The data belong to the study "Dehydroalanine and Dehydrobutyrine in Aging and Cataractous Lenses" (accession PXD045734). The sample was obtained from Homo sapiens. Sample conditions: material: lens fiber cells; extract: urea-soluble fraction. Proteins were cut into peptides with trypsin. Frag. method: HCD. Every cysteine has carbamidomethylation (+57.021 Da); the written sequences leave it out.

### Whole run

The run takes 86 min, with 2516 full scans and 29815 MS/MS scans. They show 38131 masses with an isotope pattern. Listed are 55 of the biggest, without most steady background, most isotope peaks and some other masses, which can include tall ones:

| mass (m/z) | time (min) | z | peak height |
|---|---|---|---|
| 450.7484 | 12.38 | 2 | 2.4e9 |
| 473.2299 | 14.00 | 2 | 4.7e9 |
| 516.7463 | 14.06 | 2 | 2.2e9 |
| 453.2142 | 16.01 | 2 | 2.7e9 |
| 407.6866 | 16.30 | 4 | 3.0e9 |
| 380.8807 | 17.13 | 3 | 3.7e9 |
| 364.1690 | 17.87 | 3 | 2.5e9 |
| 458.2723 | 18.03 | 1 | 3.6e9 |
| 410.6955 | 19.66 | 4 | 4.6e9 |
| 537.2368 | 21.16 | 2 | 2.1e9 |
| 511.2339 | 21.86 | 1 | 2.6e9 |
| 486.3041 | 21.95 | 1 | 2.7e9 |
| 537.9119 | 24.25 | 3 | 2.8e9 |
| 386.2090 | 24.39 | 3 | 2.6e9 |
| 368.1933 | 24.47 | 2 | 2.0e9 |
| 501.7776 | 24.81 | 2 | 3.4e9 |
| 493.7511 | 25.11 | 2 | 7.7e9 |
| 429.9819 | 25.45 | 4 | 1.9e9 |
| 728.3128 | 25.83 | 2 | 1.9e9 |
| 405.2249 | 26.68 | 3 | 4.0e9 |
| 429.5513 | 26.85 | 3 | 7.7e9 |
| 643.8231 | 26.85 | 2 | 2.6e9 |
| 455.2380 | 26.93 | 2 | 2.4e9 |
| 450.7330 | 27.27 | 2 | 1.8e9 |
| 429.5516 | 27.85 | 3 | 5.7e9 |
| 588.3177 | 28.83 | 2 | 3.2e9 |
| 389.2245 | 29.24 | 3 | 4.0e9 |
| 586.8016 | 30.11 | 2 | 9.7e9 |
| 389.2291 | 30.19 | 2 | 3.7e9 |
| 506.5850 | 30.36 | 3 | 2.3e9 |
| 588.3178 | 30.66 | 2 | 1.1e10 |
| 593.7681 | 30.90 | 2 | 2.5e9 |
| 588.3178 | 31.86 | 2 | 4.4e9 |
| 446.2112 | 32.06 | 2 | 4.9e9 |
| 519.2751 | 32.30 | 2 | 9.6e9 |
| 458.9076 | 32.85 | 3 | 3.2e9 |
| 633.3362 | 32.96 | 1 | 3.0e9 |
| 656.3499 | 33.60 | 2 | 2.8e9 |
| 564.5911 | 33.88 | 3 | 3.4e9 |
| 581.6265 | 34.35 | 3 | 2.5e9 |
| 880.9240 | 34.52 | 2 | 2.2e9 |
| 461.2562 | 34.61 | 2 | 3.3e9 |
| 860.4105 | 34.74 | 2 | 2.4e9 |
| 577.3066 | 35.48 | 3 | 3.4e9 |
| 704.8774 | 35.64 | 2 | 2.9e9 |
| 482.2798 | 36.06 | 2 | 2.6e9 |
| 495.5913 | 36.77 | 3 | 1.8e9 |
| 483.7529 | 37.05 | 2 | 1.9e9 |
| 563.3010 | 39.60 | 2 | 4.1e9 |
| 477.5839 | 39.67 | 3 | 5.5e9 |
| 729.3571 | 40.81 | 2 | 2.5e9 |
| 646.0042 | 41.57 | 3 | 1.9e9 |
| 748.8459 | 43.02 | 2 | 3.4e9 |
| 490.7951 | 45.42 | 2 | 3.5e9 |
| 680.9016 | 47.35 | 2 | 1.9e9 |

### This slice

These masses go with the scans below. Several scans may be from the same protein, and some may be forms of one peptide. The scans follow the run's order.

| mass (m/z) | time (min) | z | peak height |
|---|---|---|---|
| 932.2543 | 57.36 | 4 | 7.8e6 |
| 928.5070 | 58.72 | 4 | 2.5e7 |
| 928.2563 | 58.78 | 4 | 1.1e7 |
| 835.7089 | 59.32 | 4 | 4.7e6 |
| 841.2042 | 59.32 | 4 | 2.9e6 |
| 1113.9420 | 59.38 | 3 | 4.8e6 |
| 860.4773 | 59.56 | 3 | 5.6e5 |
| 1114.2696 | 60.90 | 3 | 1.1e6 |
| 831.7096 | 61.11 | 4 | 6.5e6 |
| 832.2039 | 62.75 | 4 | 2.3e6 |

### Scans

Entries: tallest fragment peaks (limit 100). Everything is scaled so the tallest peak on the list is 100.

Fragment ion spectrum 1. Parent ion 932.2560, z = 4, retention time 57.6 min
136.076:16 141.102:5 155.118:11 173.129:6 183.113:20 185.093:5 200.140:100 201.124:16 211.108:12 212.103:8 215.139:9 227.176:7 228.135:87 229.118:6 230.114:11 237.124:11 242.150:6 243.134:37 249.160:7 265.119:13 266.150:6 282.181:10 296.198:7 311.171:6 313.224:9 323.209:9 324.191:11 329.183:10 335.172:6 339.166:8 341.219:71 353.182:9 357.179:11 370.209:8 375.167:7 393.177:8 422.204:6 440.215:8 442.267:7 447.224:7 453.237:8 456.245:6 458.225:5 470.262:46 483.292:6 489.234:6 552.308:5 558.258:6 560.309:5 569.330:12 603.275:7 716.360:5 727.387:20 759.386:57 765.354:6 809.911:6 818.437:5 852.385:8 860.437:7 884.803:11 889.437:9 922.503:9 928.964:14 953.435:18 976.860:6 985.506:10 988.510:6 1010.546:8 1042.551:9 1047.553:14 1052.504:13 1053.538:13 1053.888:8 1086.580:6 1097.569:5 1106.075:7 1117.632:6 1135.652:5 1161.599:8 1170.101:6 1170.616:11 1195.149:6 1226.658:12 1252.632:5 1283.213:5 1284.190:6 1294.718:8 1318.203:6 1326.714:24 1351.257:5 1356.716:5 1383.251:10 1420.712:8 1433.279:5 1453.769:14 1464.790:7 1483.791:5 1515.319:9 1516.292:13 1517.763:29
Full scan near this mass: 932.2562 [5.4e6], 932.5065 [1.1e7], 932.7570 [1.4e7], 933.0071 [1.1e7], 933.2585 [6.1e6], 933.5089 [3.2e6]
Fragment matches: 200.14 is a2, 228.14 is b2, 341.22 is b3, 759.39 is y14^2+, 470.26 is b4, 243.13 is internal-LE, 1517.76 is y14, 1326.71 is y24^2+, 727.39 is y14-64^2+, 183.11 is internal-IS-18, 953.44 is y8, 201.12 is internal-IS, 136.08 is immonium Y, 928.96 is y17^2+, 1453.77 is y14-64, 265.12 is internal-TY, 1052.50 is y9, 1226.66 is y22^2+, 211.11 is b2-17, 569.33 is b5, 324.19 is b3-17, 230.11 is internal-QT, 884.80 is y24^3+, 237.12 is internal-TY-28, 357.18 is internal-EVQ, 1383.25 is y25^2+, 329.18 is internal-VQT, 985.51 is y18^2+, 922.50 is y25^3+, 215.14 is internal-LE-28, 889.44 is y8-64, 313.22 is a3, 323.21 is b3-18, 353.18 is internal-PPAS, 1515.32 is y27^2+, 453.24 is b4-17, 852.39 is y7, 1420.71 is y13, 1010.55 is y27^3+, 339.17 is internal-EVQ-18, 393.18 is internal-QTY, 212.10 is internal-QT-18, 370.21 is internal-LQQ, 1161.60 is b10, 442.27 is a4, 1464.79 is y26^2+, 375.17 is internal-QTY-18, 860.44 is y16^2+, 227.18 is internal-LL, 1106.08 is y20^2+, 988.51 is y9-64, 976.86 is y26^3+, 229.12 is internal-EV, 173.13 is internal-IS-28, 311.17 is internal-VQT-18, 809.91 is y15^2+, 266.15 is internal-PPA, 765.35 is y6, 242.15 is internal-LQ, 1170.10 is y21^2+, 483.29 is internal-ILQQ, 1318.20 is y24-17^2+, 1097.57 is y20-17^2+, 1252.63 is y11, 1351.26 is y25-64^2+, 1283.21 is y23^2+, 458.23 is internal-EVQT, 1356.72 is y13-64, 552.31 is b5-17
Proposed sequence: NLLEVQTYISILQQIIHTTPPASIVTSGM(+15.99)REEK (prob. 99%)

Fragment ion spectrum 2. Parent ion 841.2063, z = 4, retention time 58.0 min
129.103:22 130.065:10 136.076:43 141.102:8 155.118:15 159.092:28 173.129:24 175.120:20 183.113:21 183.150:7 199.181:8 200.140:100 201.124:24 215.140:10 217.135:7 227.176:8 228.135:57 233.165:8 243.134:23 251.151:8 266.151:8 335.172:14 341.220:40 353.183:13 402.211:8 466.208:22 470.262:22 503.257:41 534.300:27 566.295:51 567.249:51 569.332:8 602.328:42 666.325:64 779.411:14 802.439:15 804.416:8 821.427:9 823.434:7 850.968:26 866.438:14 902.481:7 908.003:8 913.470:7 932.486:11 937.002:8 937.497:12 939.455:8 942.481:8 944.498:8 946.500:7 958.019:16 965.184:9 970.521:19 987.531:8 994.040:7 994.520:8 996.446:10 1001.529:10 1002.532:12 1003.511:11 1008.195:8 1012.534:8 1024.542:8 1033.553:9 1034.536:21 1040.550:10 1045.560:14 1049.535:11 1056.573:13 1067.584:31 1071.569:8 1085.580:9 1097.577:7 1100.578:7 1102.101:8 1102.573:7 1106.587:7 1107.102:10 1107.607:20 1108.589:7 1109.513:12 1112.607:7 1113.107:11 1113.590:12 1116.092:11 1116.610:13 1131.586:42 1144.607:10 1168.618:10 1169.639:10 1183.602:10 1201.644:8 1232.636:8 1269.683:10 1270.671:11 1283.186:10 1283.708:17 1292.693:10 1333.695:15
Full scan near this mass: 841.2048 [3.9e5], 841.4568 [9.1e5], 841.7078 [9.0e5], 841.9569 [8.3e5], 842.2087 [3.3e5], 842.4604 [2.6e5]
Fragment matches: no ion series assigned
Proposed sequence: none found

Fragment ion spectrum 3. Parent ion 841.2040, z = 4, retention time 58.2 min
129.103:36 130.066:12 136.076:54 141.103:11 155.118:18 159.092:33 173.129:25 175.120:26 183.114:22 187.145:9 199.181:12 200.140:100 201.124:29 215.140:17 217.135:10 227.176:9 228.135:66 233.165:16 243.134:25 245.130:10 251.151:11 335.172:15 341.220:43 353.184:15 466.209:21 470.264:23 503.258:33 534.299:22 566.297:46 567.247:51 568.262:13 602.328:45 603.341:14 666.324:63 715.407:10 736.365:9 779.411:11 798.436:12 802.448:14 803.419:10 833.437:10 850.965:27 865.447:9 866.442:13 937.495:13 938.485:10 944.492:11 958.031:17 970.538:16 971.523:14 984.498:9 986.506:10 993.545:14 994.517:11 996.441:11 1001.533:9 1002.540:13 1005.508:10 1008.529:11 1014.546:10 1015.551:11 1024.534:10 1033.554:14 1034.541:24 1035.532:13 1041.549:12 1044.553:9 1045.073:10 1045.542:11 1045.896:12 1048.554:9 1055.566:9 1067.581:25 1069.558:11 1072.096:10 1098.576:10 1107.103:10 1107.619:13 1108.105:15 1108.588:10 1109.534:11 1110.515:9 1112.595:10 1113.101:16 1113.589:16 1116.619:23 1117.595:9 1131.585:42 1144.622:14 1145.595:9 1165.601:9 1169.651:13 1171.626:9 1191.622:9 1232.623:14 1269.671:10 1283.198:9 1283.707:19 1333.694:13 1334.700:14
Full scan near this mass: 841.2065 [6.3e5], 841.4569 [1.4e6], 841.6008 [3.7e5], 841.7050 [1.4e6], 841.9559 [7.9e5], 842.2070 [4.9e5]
Fragment matches: no ion series assigned
Proposed sequence: unassigned

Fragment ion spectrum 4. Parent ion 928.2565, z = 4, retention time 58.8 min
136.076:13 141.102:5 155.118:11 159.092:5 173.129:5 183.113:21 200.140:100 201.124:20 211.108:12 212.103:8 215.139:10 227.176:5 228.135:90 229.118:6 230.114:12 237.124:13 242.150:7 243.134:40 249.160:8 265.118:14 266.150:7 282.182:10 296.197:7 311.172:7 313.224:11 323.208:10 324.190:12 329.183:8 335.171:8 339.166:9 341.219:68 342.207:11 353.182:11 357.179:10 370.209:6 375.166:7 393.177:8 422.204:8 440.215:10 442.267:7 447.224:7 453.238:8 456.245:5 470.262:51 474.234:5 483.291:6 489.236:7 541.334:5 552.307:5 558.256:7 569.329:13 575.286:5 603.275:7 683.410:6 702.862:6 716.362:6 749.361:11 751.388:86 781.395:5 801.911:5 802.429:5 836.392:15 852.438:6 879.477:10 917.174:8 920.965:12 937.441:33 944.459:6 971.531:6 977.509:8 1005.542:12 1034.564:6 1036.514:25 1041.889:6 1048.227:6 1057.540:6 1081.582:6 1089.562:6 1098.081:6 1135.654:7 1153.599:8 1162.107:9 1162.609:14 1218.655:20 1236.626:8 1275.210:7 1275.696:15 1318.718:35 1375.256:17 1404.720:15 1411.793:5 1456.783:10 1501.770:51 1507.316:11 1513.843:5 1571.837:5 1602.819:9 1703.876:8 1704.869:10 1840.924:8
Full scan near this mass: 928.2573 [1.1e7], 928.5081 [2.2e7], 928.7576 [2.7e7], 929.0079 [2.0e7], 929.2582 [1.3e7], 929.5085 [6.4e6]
Against scan 1, this peptide measures about 16.00 Da lighter. Shared peaks include that scan's b2, b3, b4 and b5. Shifted by that mass: scan 1's y6 to 749.36, y7 to 836.39, y8 to 937.44, y9 to 1036.51, y11 to 1236.63.
Fragment matches: 200.14 is a2, 228.14 is b2, 751.39 is y14^2+, 341.22 is b3, 470.26 is b4, 1501.77 is y14, 243.13 is internal-LE, 1318.72 is y24^2+, 937.44 is y8, 1036.51 is y9, 183.11 is internal-IS-18, 1218.66 is y22^2+, 201.12 is internal-IS, 1375.26 is y25^2+, 836.39 is y7, 1404.72 is y13, 265.12 is internal-TY, 1162.61 is y21^2+ iso1, 237.12 is internal-TY-28, 569.33 is b5, 136.08 is immonium Y, 920.97 is y17^2+, 230.11 is internal-QT, 211.11 is b2-17, 324.19 is b3-17, 749.36 is y6, 353.18 is internal-PPAS, 1507.32 is y27^2+, 313.22 is a3, 357.18 is internal-EVQ, 215.14 is internal-LE-28, 1456.78 is y26^2+, 1704.87 is y16 iso1, 879.48 is y24^3+, 323.21 is b3-18, 1602.82 is y15, 339.17 is internal-EVQ-18, 1162.11 is y21^2+, 329.18 is internal-VQT, 1703.88 is y16, 977.51 is y18^2+, 453.24 is b4-17, 393.18 is internal-QTY, 1840.92 is y17, 1153.60 is y21-17^2+, 1236.63 is y11, 212.10 is internal-QT-18, 917.17 is y25^3+, 311.17 is internal-VQT-18, 266.15 is internal-PPA, 242.15 is internal-LQ, 375.17 is internal-QTY-18, 442.27 is a4, 702.86 is y13^2+, 1098.08 is y20^2+, 370.21 is internal-LQQ, 1089.56 is y20-17^2+, 852.44 is y16^2+, 971.53 is y26^3+, 229.12 is internal-EV, 483.29 is internal-ILQQ, 227.18 is internal-LL, 173.13 is internal-IS-28, 541.33 is a5, 552.31 is b5-17, 801.91 is y15^2+
Proposed sequence: NLLEVQTYISILQQIIHTTPPASIVTSGMREEK (prob. 99%)

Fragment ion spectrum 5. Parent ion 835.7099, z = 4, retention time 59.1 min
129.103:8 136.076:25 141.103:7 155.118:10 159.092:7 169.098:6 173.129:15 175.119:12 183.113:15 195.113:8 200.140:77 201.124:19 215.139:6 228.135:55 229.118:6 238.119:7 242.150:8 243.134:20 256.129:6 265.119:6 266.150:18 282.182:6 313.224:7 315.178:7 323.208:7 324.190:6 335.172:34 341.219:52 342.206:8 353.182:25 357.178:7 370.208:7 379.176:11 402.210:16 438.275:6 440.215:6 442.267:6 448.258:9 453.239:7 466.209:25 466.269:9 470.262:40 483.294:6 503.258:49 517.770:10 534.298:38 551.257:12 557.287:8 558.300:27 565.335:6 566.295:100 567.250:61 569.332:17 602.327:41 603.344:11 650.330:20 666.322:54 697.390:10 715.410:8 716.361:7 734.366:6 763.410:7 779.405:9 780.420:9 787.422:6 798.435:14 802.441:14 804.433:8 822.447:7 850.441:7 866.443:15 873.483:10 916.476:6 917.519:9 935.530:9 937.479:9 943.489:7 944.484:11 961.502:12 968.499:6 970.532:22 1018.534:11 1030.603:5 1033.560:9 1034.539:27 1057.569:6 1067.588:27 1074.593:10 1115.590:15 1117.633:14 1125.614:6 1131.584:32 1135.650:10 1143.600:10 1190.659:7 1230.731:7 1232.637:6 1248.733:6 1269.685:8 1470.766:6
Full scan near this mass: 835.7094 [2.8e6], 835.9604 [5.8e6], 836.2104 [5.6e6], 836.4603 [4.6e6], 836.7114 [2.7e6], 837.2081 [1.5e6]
Relative to scan 1, this peptide measures about 386.18 Da lighter. Recurring here: that scan's b2, b3, b4 and b5. Shifted by that mass: scan 1's y6 to 379.18 (y3 here), y7 to 466.21 (y4 here), y9 to 666.32 (y6 here), y11 to 866.44 (y8 here), y13 to 1034.54 (y10 here).
Fragment matches: 566.30 is y11^2+, 200.14 is a2, 228.14 is b2, 666.32 is y6, 341.22 is b3, 503.26 is y5-64, 602.33 is y6-64, 470.26 is b4, 534.30 is y11-64^2+, 1131.58 is y11, 1034.54 is y10, 1067.59 is y11-64, 466.21 is y4, 353.18 is internal-PPAS, 136.08 is immonium Y, 970.53 is y10-64, 243.13 is internal-LE, 201.12 is internal-IS, 266.15 is internal-PPA, 569.33 is b5, 402.21 is y4-64, 173.13 is internal-IS-28, 183.11 is internal-IS-18, 866.44 is y8, 802.44 is y8-64, 798.44 is b7, 175.12 is y1, 961.50 is b8, 379.18 is y3, 944.48 is b8-17, 873.48 is y9-64, 517.77 is y10^2+, 1143.60 is b10-18, 697.39 is b6, 1074.59 is b9, 779.41 is y7, 1033.56 is y19^2+, 937.48 is y9, 466.27 is internal-PPASI, 780.42 is b7-18, 1269.69 is y13-64, 342.21 is internal-LEV, 242.15 is internal-LQ, 715.41 is y7-64, 195.11 is internal-PP, 557.29 is y11-18^2+, 943.49 is b8-18, 370.21 is internal-LQQ, 357.18 is internal-EVQ, 315.18 is y3-64, 141.10 is internal-PA-28, 238.12 is internal-PAS-18, 453.24 is b4-17, 313.22 is a3, 323.21 is b3-18, 483.29 is internal-ILQQ, 265.12 is internal-TY, 215.14 is internal-LE-28, 968.50 is y18-17^2+, 256.13 is internal-PAS, 442.27 is a4, 324.19 is b3-17, 229.12 is internal-EV, 1232.64 is y12, 565.34 is internal-PPASIV, 169.10 is internal-PA
Proposed sequence: NLLEVQTYISILQQIIHTTPPASIVTSGM(+15.99)R (prob. 99%)

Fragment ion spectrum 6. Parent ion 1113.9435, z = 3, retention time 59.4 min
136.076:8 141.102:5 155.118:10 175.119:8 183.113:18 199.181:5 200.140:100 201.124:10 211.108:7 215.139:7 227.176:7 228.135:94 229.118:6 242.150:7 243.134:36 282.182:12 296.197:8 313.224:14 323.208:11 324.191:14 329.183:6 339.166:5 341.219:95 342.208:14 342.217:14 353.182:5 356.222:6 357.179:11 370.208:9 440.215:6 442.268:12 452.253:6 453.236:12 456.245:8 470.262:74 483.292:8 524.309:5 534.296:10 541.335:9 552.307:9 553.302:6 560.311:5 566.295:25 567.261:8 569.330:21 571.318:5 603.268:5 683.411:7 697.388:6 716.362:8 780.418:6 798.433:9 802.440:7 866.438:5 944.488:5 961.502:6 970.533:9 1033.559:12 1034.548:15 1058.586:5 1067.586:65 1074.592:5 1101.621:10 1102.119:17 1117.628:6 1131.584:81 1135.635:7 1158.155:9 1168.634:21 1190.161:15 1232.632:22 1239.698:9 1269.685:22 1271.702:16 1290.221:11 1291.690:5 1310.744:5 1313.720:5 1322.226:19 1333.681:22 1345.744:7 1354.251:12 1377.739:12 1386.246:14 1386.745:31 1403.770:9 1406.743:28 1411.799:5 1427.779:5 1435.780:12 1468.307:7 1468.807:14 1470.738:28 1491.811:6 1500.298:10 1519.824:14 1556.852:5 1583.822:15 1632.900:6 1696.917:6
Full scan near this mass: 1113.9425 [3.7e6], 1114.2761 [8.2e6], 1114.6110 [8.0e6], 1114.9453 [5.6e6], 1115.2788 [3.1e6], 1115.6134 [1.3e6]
Same neutral mass as scan 5, at another charge and at about the same time. Shared peaks include scan 5's b8, b9, y1, y8, y11, y11^2+, y12 and y19^2+.
Fragment matches: 200.14 is a2, 341.22 is b3, 228.14 is b2, 1131.58 is y11, 470.26 is b4, 1067.59 is y11-64, 243.13 is internal-LE, 1386.75 is y25^2+ iso1, 1406.74 is y14-64, 1470.74 is y14, 566.30 is y11^2+, 1269.69 is y13-64, 1333.68 is y13, 1232.63 is y12, 1168.63 is y12-64, 569.33 is b5, 1322.23 is y24^2+, 183.11 is internal-IS-18, 1271.70 is y23^2+, 1190.16 is y22^2+, 1583.82 is y15, 1468.81 is y27-64^2+ iso1, 324.19 is b3-17, 313.22 is a3, 1519.82 is y15-64, 1386.25 is y25^2+, 453.24 is b4-17, 1377.74 is y25-17^2+, 1435.78 is y26^2+, 442.27 is a4, 1354.25 is y25-64^2+, 1033.56 is y19^2+, 323.21 is b3-18, 357.18 is internal-EVQ, 1290.22 is y24-64^2+, 534.30 is y11-64^2+, 1500.30 is y27^2+, 201.12 is internal-IS, 798.43 is b7, 1403.77 is y26-64^2+, 552.31 is b5-17, 1239.70 is y23-64^2+, 370.21 is internal-LQQ, 970.53 is y10-64, 1158.16 is y22-64^2+, 541.34 is a5, 175.12 is y1, 567.26 is y5, 483.29 is internal-ILQQ, 136.08 is immonium Y, 802.44 is y8-64, 227.18 is internal-LL, 211.11 is b2-17, 1468.31 is y27-64^2+, 215.14 is internal-LE-28, 242.15 is internal-LQ, 1696.92 is y16, 452.25 is b4-18, 229.12 is internal-EV, 697.39 is b6, 961.50 is b8, 1632.90 is y16-64, 329.18 is internal-VQT, 353.18 is internal-PPAS, 866.44 is y8, 199.18 is internal-LL-28, 339.17 is internal-EVQ-18, 1556.85 is y28^2+, 1074.59 is b9
Proposed sequence: NLLEVQTYISILQQIIHTTPPASIVTSGM(+15.99)R (prob. 99%)

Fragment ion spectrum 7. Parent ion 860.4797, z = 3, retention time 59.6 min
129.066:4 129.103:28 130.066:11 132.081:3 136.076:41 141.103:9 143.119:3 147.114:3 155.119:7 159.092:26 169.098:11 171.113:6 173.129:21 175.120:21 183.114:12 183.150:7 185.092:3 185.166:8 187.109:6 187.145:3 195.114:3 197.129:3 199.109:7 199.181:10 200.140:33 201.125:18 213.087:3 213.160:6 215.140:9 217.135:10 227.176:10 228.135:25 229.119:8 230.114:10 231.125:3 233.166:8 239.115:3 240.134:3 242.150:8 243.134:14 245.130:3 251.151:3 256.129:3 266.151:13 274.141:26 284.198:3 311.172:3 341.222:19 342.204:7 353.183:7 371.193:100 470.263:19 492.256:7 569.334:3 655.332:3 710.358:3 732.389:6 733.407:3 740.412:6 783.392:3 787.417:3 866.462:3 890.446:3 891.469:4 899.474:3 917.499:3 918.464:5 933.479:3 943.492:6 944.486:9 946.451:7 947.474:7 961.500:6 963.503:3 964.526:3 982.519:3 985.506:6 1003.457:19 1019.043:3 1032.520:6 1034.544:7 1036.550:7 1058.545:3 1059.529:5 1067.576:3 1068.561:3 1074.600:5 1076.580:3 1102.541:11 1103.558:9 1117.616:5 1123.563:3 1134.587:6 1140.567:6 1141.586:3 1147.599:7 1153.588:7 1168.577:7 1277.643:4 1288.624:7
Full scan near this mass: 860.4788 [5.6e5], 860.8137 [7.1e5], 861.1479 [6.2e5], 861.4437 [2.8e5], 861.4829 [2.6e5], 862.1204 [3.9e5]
Relative to scan 4, this peptide measures about 1130.58 Da lighter. Recurring here: that scan's b2, b3, b4 and b5. Shifted by that mass: that scan's y13 to 274.14 (y3 here), y14 to 371.19 (y4 here), y17 to 710.36 (y7 here).
Fragment matches: 371.19 is y4, 136.08 is immonium Y, 200.14 is a2, 274.14 is y3, 228.14 is b2, 341.22 is b3, 470.26 is b4, 266.15 is internal-PPA, 944.49 is b8-17, 353.18 is y4-18, 342.20 is internal-LEV, 961.50 is b8, 943.49 is b8-18, 1074.60 is b9, 710.36 is y7, 569.33 is b5, 256.13 is y3-18
Proposed sequence: NLLEVQTYISILQQIIHTTPPAS (prob. 90%)

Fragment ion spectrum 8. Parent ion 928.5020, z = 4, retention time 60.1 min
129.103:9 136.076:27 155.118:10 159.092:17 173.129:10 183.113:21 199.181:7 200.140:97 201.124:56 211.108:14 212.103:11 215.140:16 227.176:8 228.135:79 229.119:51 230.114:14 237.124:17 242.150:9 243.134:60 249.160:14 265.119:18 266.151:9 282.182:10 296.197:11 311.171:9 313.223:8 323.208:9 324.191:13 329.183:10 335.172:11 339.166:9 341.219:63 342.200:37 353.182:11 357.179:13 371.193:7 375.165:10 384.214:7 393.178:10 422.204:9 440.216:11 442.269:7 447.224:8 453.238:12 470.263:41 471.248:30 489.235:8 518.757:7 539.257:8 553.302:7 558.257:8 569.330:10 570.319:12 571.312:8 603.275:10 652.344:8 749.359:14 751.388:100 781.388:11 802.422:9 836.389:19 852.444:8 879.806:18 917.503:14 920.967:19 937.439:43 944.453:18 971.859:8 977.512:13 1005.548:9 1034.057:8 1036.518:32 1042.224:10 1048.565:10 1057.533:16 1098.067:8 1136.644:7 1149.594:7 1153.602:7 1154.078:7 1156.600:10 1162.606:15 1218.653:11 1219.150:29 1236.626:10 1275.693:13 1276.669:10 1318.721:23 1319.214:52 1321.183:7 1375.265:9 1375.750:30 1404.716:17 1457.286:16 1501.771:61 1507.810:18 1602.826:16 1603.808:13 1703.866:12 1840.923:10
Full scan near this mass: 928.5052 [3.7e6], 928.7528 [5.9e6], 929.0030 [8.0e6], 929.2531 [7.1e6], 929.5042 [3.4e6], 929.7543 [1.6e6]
Against scan 4, the neutral mass is about 0.98 Da heavier. The peaks in common include scan 4's y14^2+, y15, y16, y16^2+, y17, y17^2+, y18^2+ and y20^2+. Moved by the same mass, divided by the ion's charge: scan 4's y21^2+ to 1162.61, y22^2+ to 1219.15, y24^2+ to 1319.21, y24^3+ to 879.81, y25^2+ to 1375.75.
Fragment matches: 751.39 is y14^2+, 200.14 is a2, 228.14 is b2, 341.22 is b3, 1501.77 is y14, 243.13 is internal-LE, 201.12 is internal-IS, 1319.21 is y24^2+, 229.12 is internal-EV, 937.44 is y8, 470.26 is b4, 1036.52 is y9, 1375.75 is y25^2+, 1219.15 is y22^2+, 136.08 is immonium Y, 183.11 is internal-IS-18, 836.39 is y7, 920.97 is y17^2+, 265.12 is internal-TY, 879.81 is y24^3+, 1507.81 is y27^2+, 1404.72 is y13, 237.12 is internal-TY-28, 215.14 is internal-LE-28, 1457.29 is y26^2+, 1602.83 is y15, 1162.61 is y21^2+, 917.50 is y25^3+, 749.36 is y6, 230.11 is internal-QT, 211.11 is b2-17, 977.51 is y18^2+, 357.18 is internal-EVQ, 324.19 is b3-17, 1275.69 is y23^2+, 1703.87 is y16, 453.24 is b4-17, 353.18 is internal-PPAS, 212.10 is internal-QT-18, 329.18 is internal-VQT, 1840.92 is y17, 569.33 is b5, 393.18 is internal-QTY, 1236.63 is y11, 375.17 is internal-QTY-18, 173.13 is internal-IS-28, 266.15 is internal-PPA, 339.17 is internal-EVQ-18, 1005.55 is y27^3+, 311.17 is internal-VQT-18, 323.21 is b3-18, 242.15 is internal-QI, 129.10 is y1-18, 227.18 is internal-LL, 971.86 is y26^3+, 1098.07 is y20^2+, 852.44 is y16^2+, 1034.06 is y19^2+, 313.22 is a3, 518.76 is y9^2+, 442.27 is a4, 199.18 is internal-LL-28, 1154.08 is y21-17^2+, 1153.60 is y21-18^2+, 371.19 is internal-LQ(+0.98)Q, 1149.59 is y10
Proposed sequence: NLLEVQTYISILQ(+0.98)QIIHTTPPASIVTSGMREEK (prob. 80%) / NLLEVQTYISILQQ(+0.98)IIHTTPPASIVTSGMREEK (prob. 20%)
Too few site-determining ions to place the modification firmly.

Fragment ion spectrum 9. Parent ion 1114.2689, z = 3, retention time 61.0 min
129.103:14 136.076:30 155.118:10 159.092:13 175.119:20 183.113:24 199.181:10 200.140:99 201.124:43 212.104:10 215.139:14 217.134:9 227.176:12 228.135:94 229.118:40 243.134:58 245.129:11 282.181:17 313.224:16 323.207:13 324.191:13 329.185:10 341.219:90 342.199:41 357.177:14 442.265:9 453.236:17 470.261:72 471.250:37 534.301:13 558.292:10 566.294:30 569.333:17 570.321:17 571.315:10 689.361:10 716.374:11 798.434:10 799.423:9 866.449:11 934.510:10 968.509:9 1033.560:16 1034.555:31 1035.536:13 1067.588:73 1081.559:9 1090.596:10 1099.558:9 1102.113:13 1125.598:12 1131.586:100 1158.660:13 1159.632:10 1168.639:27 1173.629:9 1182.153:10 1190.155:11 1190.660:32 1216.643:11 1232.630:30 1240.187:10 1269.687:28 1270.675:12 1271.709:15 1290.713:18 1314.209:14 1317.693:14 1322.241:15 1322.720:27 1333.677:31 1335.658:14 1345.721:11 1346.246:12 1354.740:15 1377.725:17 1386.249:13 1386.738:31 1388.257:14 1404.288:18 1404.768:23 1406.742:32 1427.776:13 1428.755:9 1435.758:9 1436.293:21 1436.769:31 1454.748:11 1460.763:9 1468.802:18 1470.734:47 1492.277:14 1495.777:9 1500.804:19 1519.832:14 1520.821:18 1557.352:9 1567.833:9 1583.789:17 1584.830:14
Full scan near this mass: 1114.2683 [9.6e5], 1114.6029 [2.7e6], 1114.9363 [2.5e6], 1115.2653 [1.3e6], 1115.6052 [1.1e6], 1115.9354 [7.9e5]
Fragment matches: 1131.59 is y11, 200.14 is a2, 228.14 is b2, 341.22 is b3, 1067.59 is y11-64, 470.26 is b4, 243.13 is internal-LE, 1470.73 is y14, 201.12 is internal-IS, 229.12 is internal-EV, 1406.74 is y14-64, 1386.74 is y25^2+, 1333.68 is y13, 1232.63 is y12, 566.29 is y11^2+, 136.08 is immonium Y, 1269.69 is y13-64, 1168.64 is y12-64, 183.11 is internal-IS-18, 1436.29 is y26^2+, 175.12 is y1, 1500.80 is y27^2+, 1468.80 is y27-64^2+, 569.33 is b5, 1377.73 is y25-18^2+, 453.24 is b4-17, 313.22 is a3, 1033.56 is y19^2+, 1271.71 is y23^2+, 1354.74 is y25-64^2+, 1519.83 is y15-64, 1492.28 is y27-17^2+, 215.14 is internal-LE-28, 1427.78 is y26-17^2+, 323.21 is b3-18, 534.30 is y11-64^2+, 324.19 is b3-17, 227.18 is internal-LL, 866.45 is y8, 1190.16 is y22^2+, 199.18 is internal-LL-28, 799.42 is b7, 968.51 is y18-17^2+, 442.27 is a4, 1557.35 is y28^2+
Proposed sequence: NLLEVQ(+0.98)TYISILQQIIHTTPPASIVTSGM(+15.99)R (prob. 40%) / NLLEVQTYISILQ(+0.98)QIIHTTPPASIVTSGM(+15.99)R (prob. 15%) / NLLEVQTYISILQQ(+0.98)IIHTTPPASIVTSGM(+15.99)R (prob. 15%) / NLLEVQTYISILQQIIHTTPPASIVTSGM(+15.99)R isolated at M+1 (prob. 10%)

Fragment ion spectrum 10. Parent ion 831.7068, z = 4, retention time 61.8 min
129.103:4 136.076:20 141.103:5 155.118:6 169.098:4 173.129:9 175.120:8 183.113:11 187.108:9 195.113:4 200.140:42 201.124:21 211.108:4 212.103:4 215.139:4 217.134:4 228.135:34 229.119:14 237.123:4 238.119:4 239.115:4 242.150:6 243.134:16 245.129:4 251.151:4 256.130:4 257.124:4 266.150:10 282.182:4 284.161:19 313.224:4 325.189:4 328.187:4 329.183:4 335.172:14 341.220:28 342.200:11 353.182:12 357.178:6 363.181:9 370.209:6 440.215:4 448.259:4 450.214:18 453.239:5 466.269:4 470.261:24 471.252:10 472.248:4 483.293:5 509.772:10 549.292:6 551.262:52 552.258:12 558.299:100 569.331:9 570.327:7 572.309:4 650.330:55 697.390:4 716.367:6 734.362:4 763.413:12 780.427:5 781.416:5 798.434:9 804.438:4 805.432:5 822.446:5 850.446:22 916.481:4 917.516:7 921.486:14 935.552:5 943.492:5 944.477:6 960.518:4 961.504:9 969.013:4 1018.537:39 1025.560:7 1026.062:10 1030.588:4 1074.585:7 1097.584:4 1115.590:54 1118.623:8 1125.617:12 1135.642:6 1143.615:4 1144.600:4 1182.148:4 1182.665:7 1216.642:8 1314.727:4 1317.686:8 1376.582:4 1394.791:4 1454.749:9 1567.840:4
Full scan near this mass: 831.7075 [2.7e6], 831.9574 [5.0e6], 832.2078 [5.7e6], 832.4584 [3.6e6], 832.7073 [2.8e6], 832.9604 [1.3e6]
Compared with scan 6, the neutral mass is about 16.01 Da lighter. Recurring here: that scan's b3, b4, b5, b6, b7, b8, b9 and y1. Moved by the same mass, divided by the ion's charge: that scan's y5 to 551.26, y8 to 850.45, y11 to 1115.59, y11^2+ to 558.30, y12 to 1216.64.
Fragment matches: 558.30 is y11^2+, 650.33 is y6, 1115.59 is y11, 551.26 is y5, 200.14 is a2, 1018.54 is y10, 228.14 is b2, 341.22 is b3, 470.26 is b4, 850.45 is y8, 201.12 is internal-IS, 136.08 is immonium Y, 450.21 is y4, 243.13 is internal-LE, 229.12 is internal-EV, 921.49 is y9, 353.18 is internal-PPAS, 1125.62 is y21^2+, 763.41 is y7, 342.20 is internal-LEV, 183.11 is internal-IS-18, 509.77 is y10^2+, 266.15 is internal-PPA, 1026.06 is y19^2+ iso1, 1454.75 is y14, 173.13 is internal-IS-28, 961.50 is b8, 569.33 is b5, 798.43 is b7, 363.18 is y3, 175.12 is y1, 1317.69 is y13, 1216.64 is y12, 1025.56 is y19^2+, 1074.59 is b9, 370.21 is internal-LQQ, 242.15 is internal-LQ, 357.18 is internal-EVQ, 549.29 is y11-18^2+, 944.48 is b8-17, 781.42 is b7-17, 141.10 is internal-PA-28, 943.49 is b8-18, 453.24 is b4-17, 483.29 is internal-ILQQ, 780.43 is b7-18, 1143.62 is b10-18, 313.22 is a3, 238.12 is internal-PAS-18, 169.10 is internal-PA, 1097.58 is y11-18, 1567.84 is y15, 215.14 is internal-LE-28, 697.39 is b6, 1144.60 is b10-17, 257.12 is internal-QQ, 211.11 is b2-17, 466.27 is internal-PPASI, 256.13 is internal-PAS, 239.12 is internal-HT, 195.11 is internal-PP, 251.15 is internal-IH, 329.18 is internal-VQT, 969.01 is y18^2+
Proposed sequence: NLLEVQTYISILQQIIHTTPPASIVTSGMR (prob. 99%)

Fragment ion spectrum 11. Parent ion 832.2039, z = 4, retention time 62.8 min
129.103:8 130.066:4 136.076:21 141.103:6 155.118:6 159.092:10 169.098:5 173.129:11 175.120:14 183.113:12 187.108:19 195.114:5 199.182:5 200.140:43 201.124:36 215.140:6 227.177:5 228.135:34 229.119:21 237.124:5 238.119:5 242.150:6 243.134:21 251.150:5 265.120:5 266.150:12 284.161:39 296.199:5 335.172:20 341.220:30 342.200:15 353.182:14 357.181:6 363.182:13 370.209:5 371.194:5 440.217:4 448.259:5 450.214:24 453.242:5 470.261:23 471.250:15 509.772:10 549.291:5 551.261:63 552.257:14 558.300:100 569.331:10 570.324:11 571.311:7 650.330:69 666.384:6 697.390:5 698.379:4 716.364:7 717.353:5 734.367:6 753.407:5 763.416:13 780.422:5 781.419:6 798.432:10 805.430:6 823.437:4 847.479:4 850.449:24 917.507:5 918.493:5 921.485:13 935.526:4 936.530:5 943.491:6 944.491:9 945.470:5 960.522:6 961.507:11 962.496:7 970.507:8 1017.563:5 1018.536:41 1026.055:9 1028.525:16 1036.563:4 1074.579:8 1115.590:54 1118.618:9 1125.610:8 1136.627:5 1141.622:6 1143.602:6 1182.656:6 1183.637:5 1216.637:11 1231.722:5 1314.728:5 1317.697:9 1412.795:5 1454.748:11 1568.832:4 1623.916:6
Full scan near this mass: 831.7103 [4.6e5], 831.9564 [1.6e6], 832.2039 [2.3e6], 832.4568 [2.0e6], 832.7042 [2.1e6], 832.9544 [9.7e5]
Fragment matches: 558.30 is y11^2+, 650.33 is y6, 551.26 is y5, 1115.59 is y11, 200.14 is a2, 1018.54 is y10, 201.12 is internal-IS, 228.14 is b2, 341.22 is b3, 850.45 is y8, 450.21 is y4, 470.26 is b4, 229.12 is internal-EV, 136.08 is immonium Y, 243.13 is internal-LE, 342.20 is internal-LEV, 353.18 is internal-PPAS, 175.12 is y1, 763.42 is y7, 921.49 is y9, 363.18 is y3, 266.15 is internal-PPA, 183.11 is internal-IS-18, 173.13 is internal-IS-28, 1216.64 is y12, 1454.75 is y14, 961.51 is b8, 509.77 is y10^2+, 798.43 is b7, 569.33 is b5, 944.49 is b8-18 iso1, 1317.70 is y13, 1026.06 is y19^2+, 1074.58 is b9, 1143.60 is b10-18, 781.42 is b7-18 iso1, 357.18 is internal-EVQ, 215.14 is internal-LE-28, 943.49 is b8-18, 242.15 is internal-QI, 1182.66 is y22^2+, 141.10 is internal-PA-28, 780.42 is b7-18, 237.12 is internal-TY-28, 251.15 is internal-IH, 549.29 is y11-18^2+, 265.12 is internal-TY, 371.19 is internal-LQ(+0.98)Q, 169.10 is internal-PA, 199.18 is internal-LL-28, 195.11 is internal-PP, 227.18 is internal-LL, 697.39 is b6
Proposed sequence: NLLEVQTYISILQ(+0.98)QIIHTTPPASIVTSGMR isolated at M+1 (prob. 90%)

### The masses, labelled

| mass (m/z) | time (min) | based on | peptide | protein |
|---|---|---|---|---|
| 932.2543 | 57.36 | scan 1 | NLLEVQTYISILQQIIHTTPPASIVTSGM(+15.99)REEK | BFSP1 |
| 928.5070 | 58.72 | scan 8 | NLLEVQTYISILQ(+0.98)QIIHTTPPASIVTSGMREEK (site uncertain) | BFSP1 |
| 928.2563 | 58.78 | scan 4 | NLLEVQTYISILQQIIHTTPPASIVTSGMREEK | BFSP1 |
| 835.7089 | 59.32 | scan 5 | NLLEVQTYISILQQIIHTTPPASIVTSGM(+15.99)R | BFSP1 |
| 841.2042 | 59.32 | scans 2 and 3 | unknown | - |
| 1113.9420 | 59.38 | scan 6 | NLLEVQTYISILQQIIHTTPPASIVTSGM(+15.99)R | BFSP1 |
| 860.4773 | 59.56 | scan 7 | NLLEVQTYISILQQIIHTTPPAS | BFSP1 |
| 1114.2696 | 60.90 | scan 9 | NLLEVQ(+0.98)TYISILQQIIHTTPPASIVTSGM(+15.99)R (only a guess) | BFSP1, if the peptide is right |
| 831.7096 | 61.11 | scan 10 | NLLEVQTYISILQQIIHTTPPASIVTSGMR | BFSP1 |
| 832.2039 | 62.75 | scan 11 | NLLEVQTYISILQ(+0.98)QIIHTTPPASIVTSGMR isolated at M+1 | BFSP1 |

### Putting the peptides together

- Scans 1, 4, 5, 6, 7, 8, 10 and 11: 3 peptides of Filensin (BFSP1, Q12934). These scans cover residues 179-211 of its 665 residues. Scan 9 may belong here too.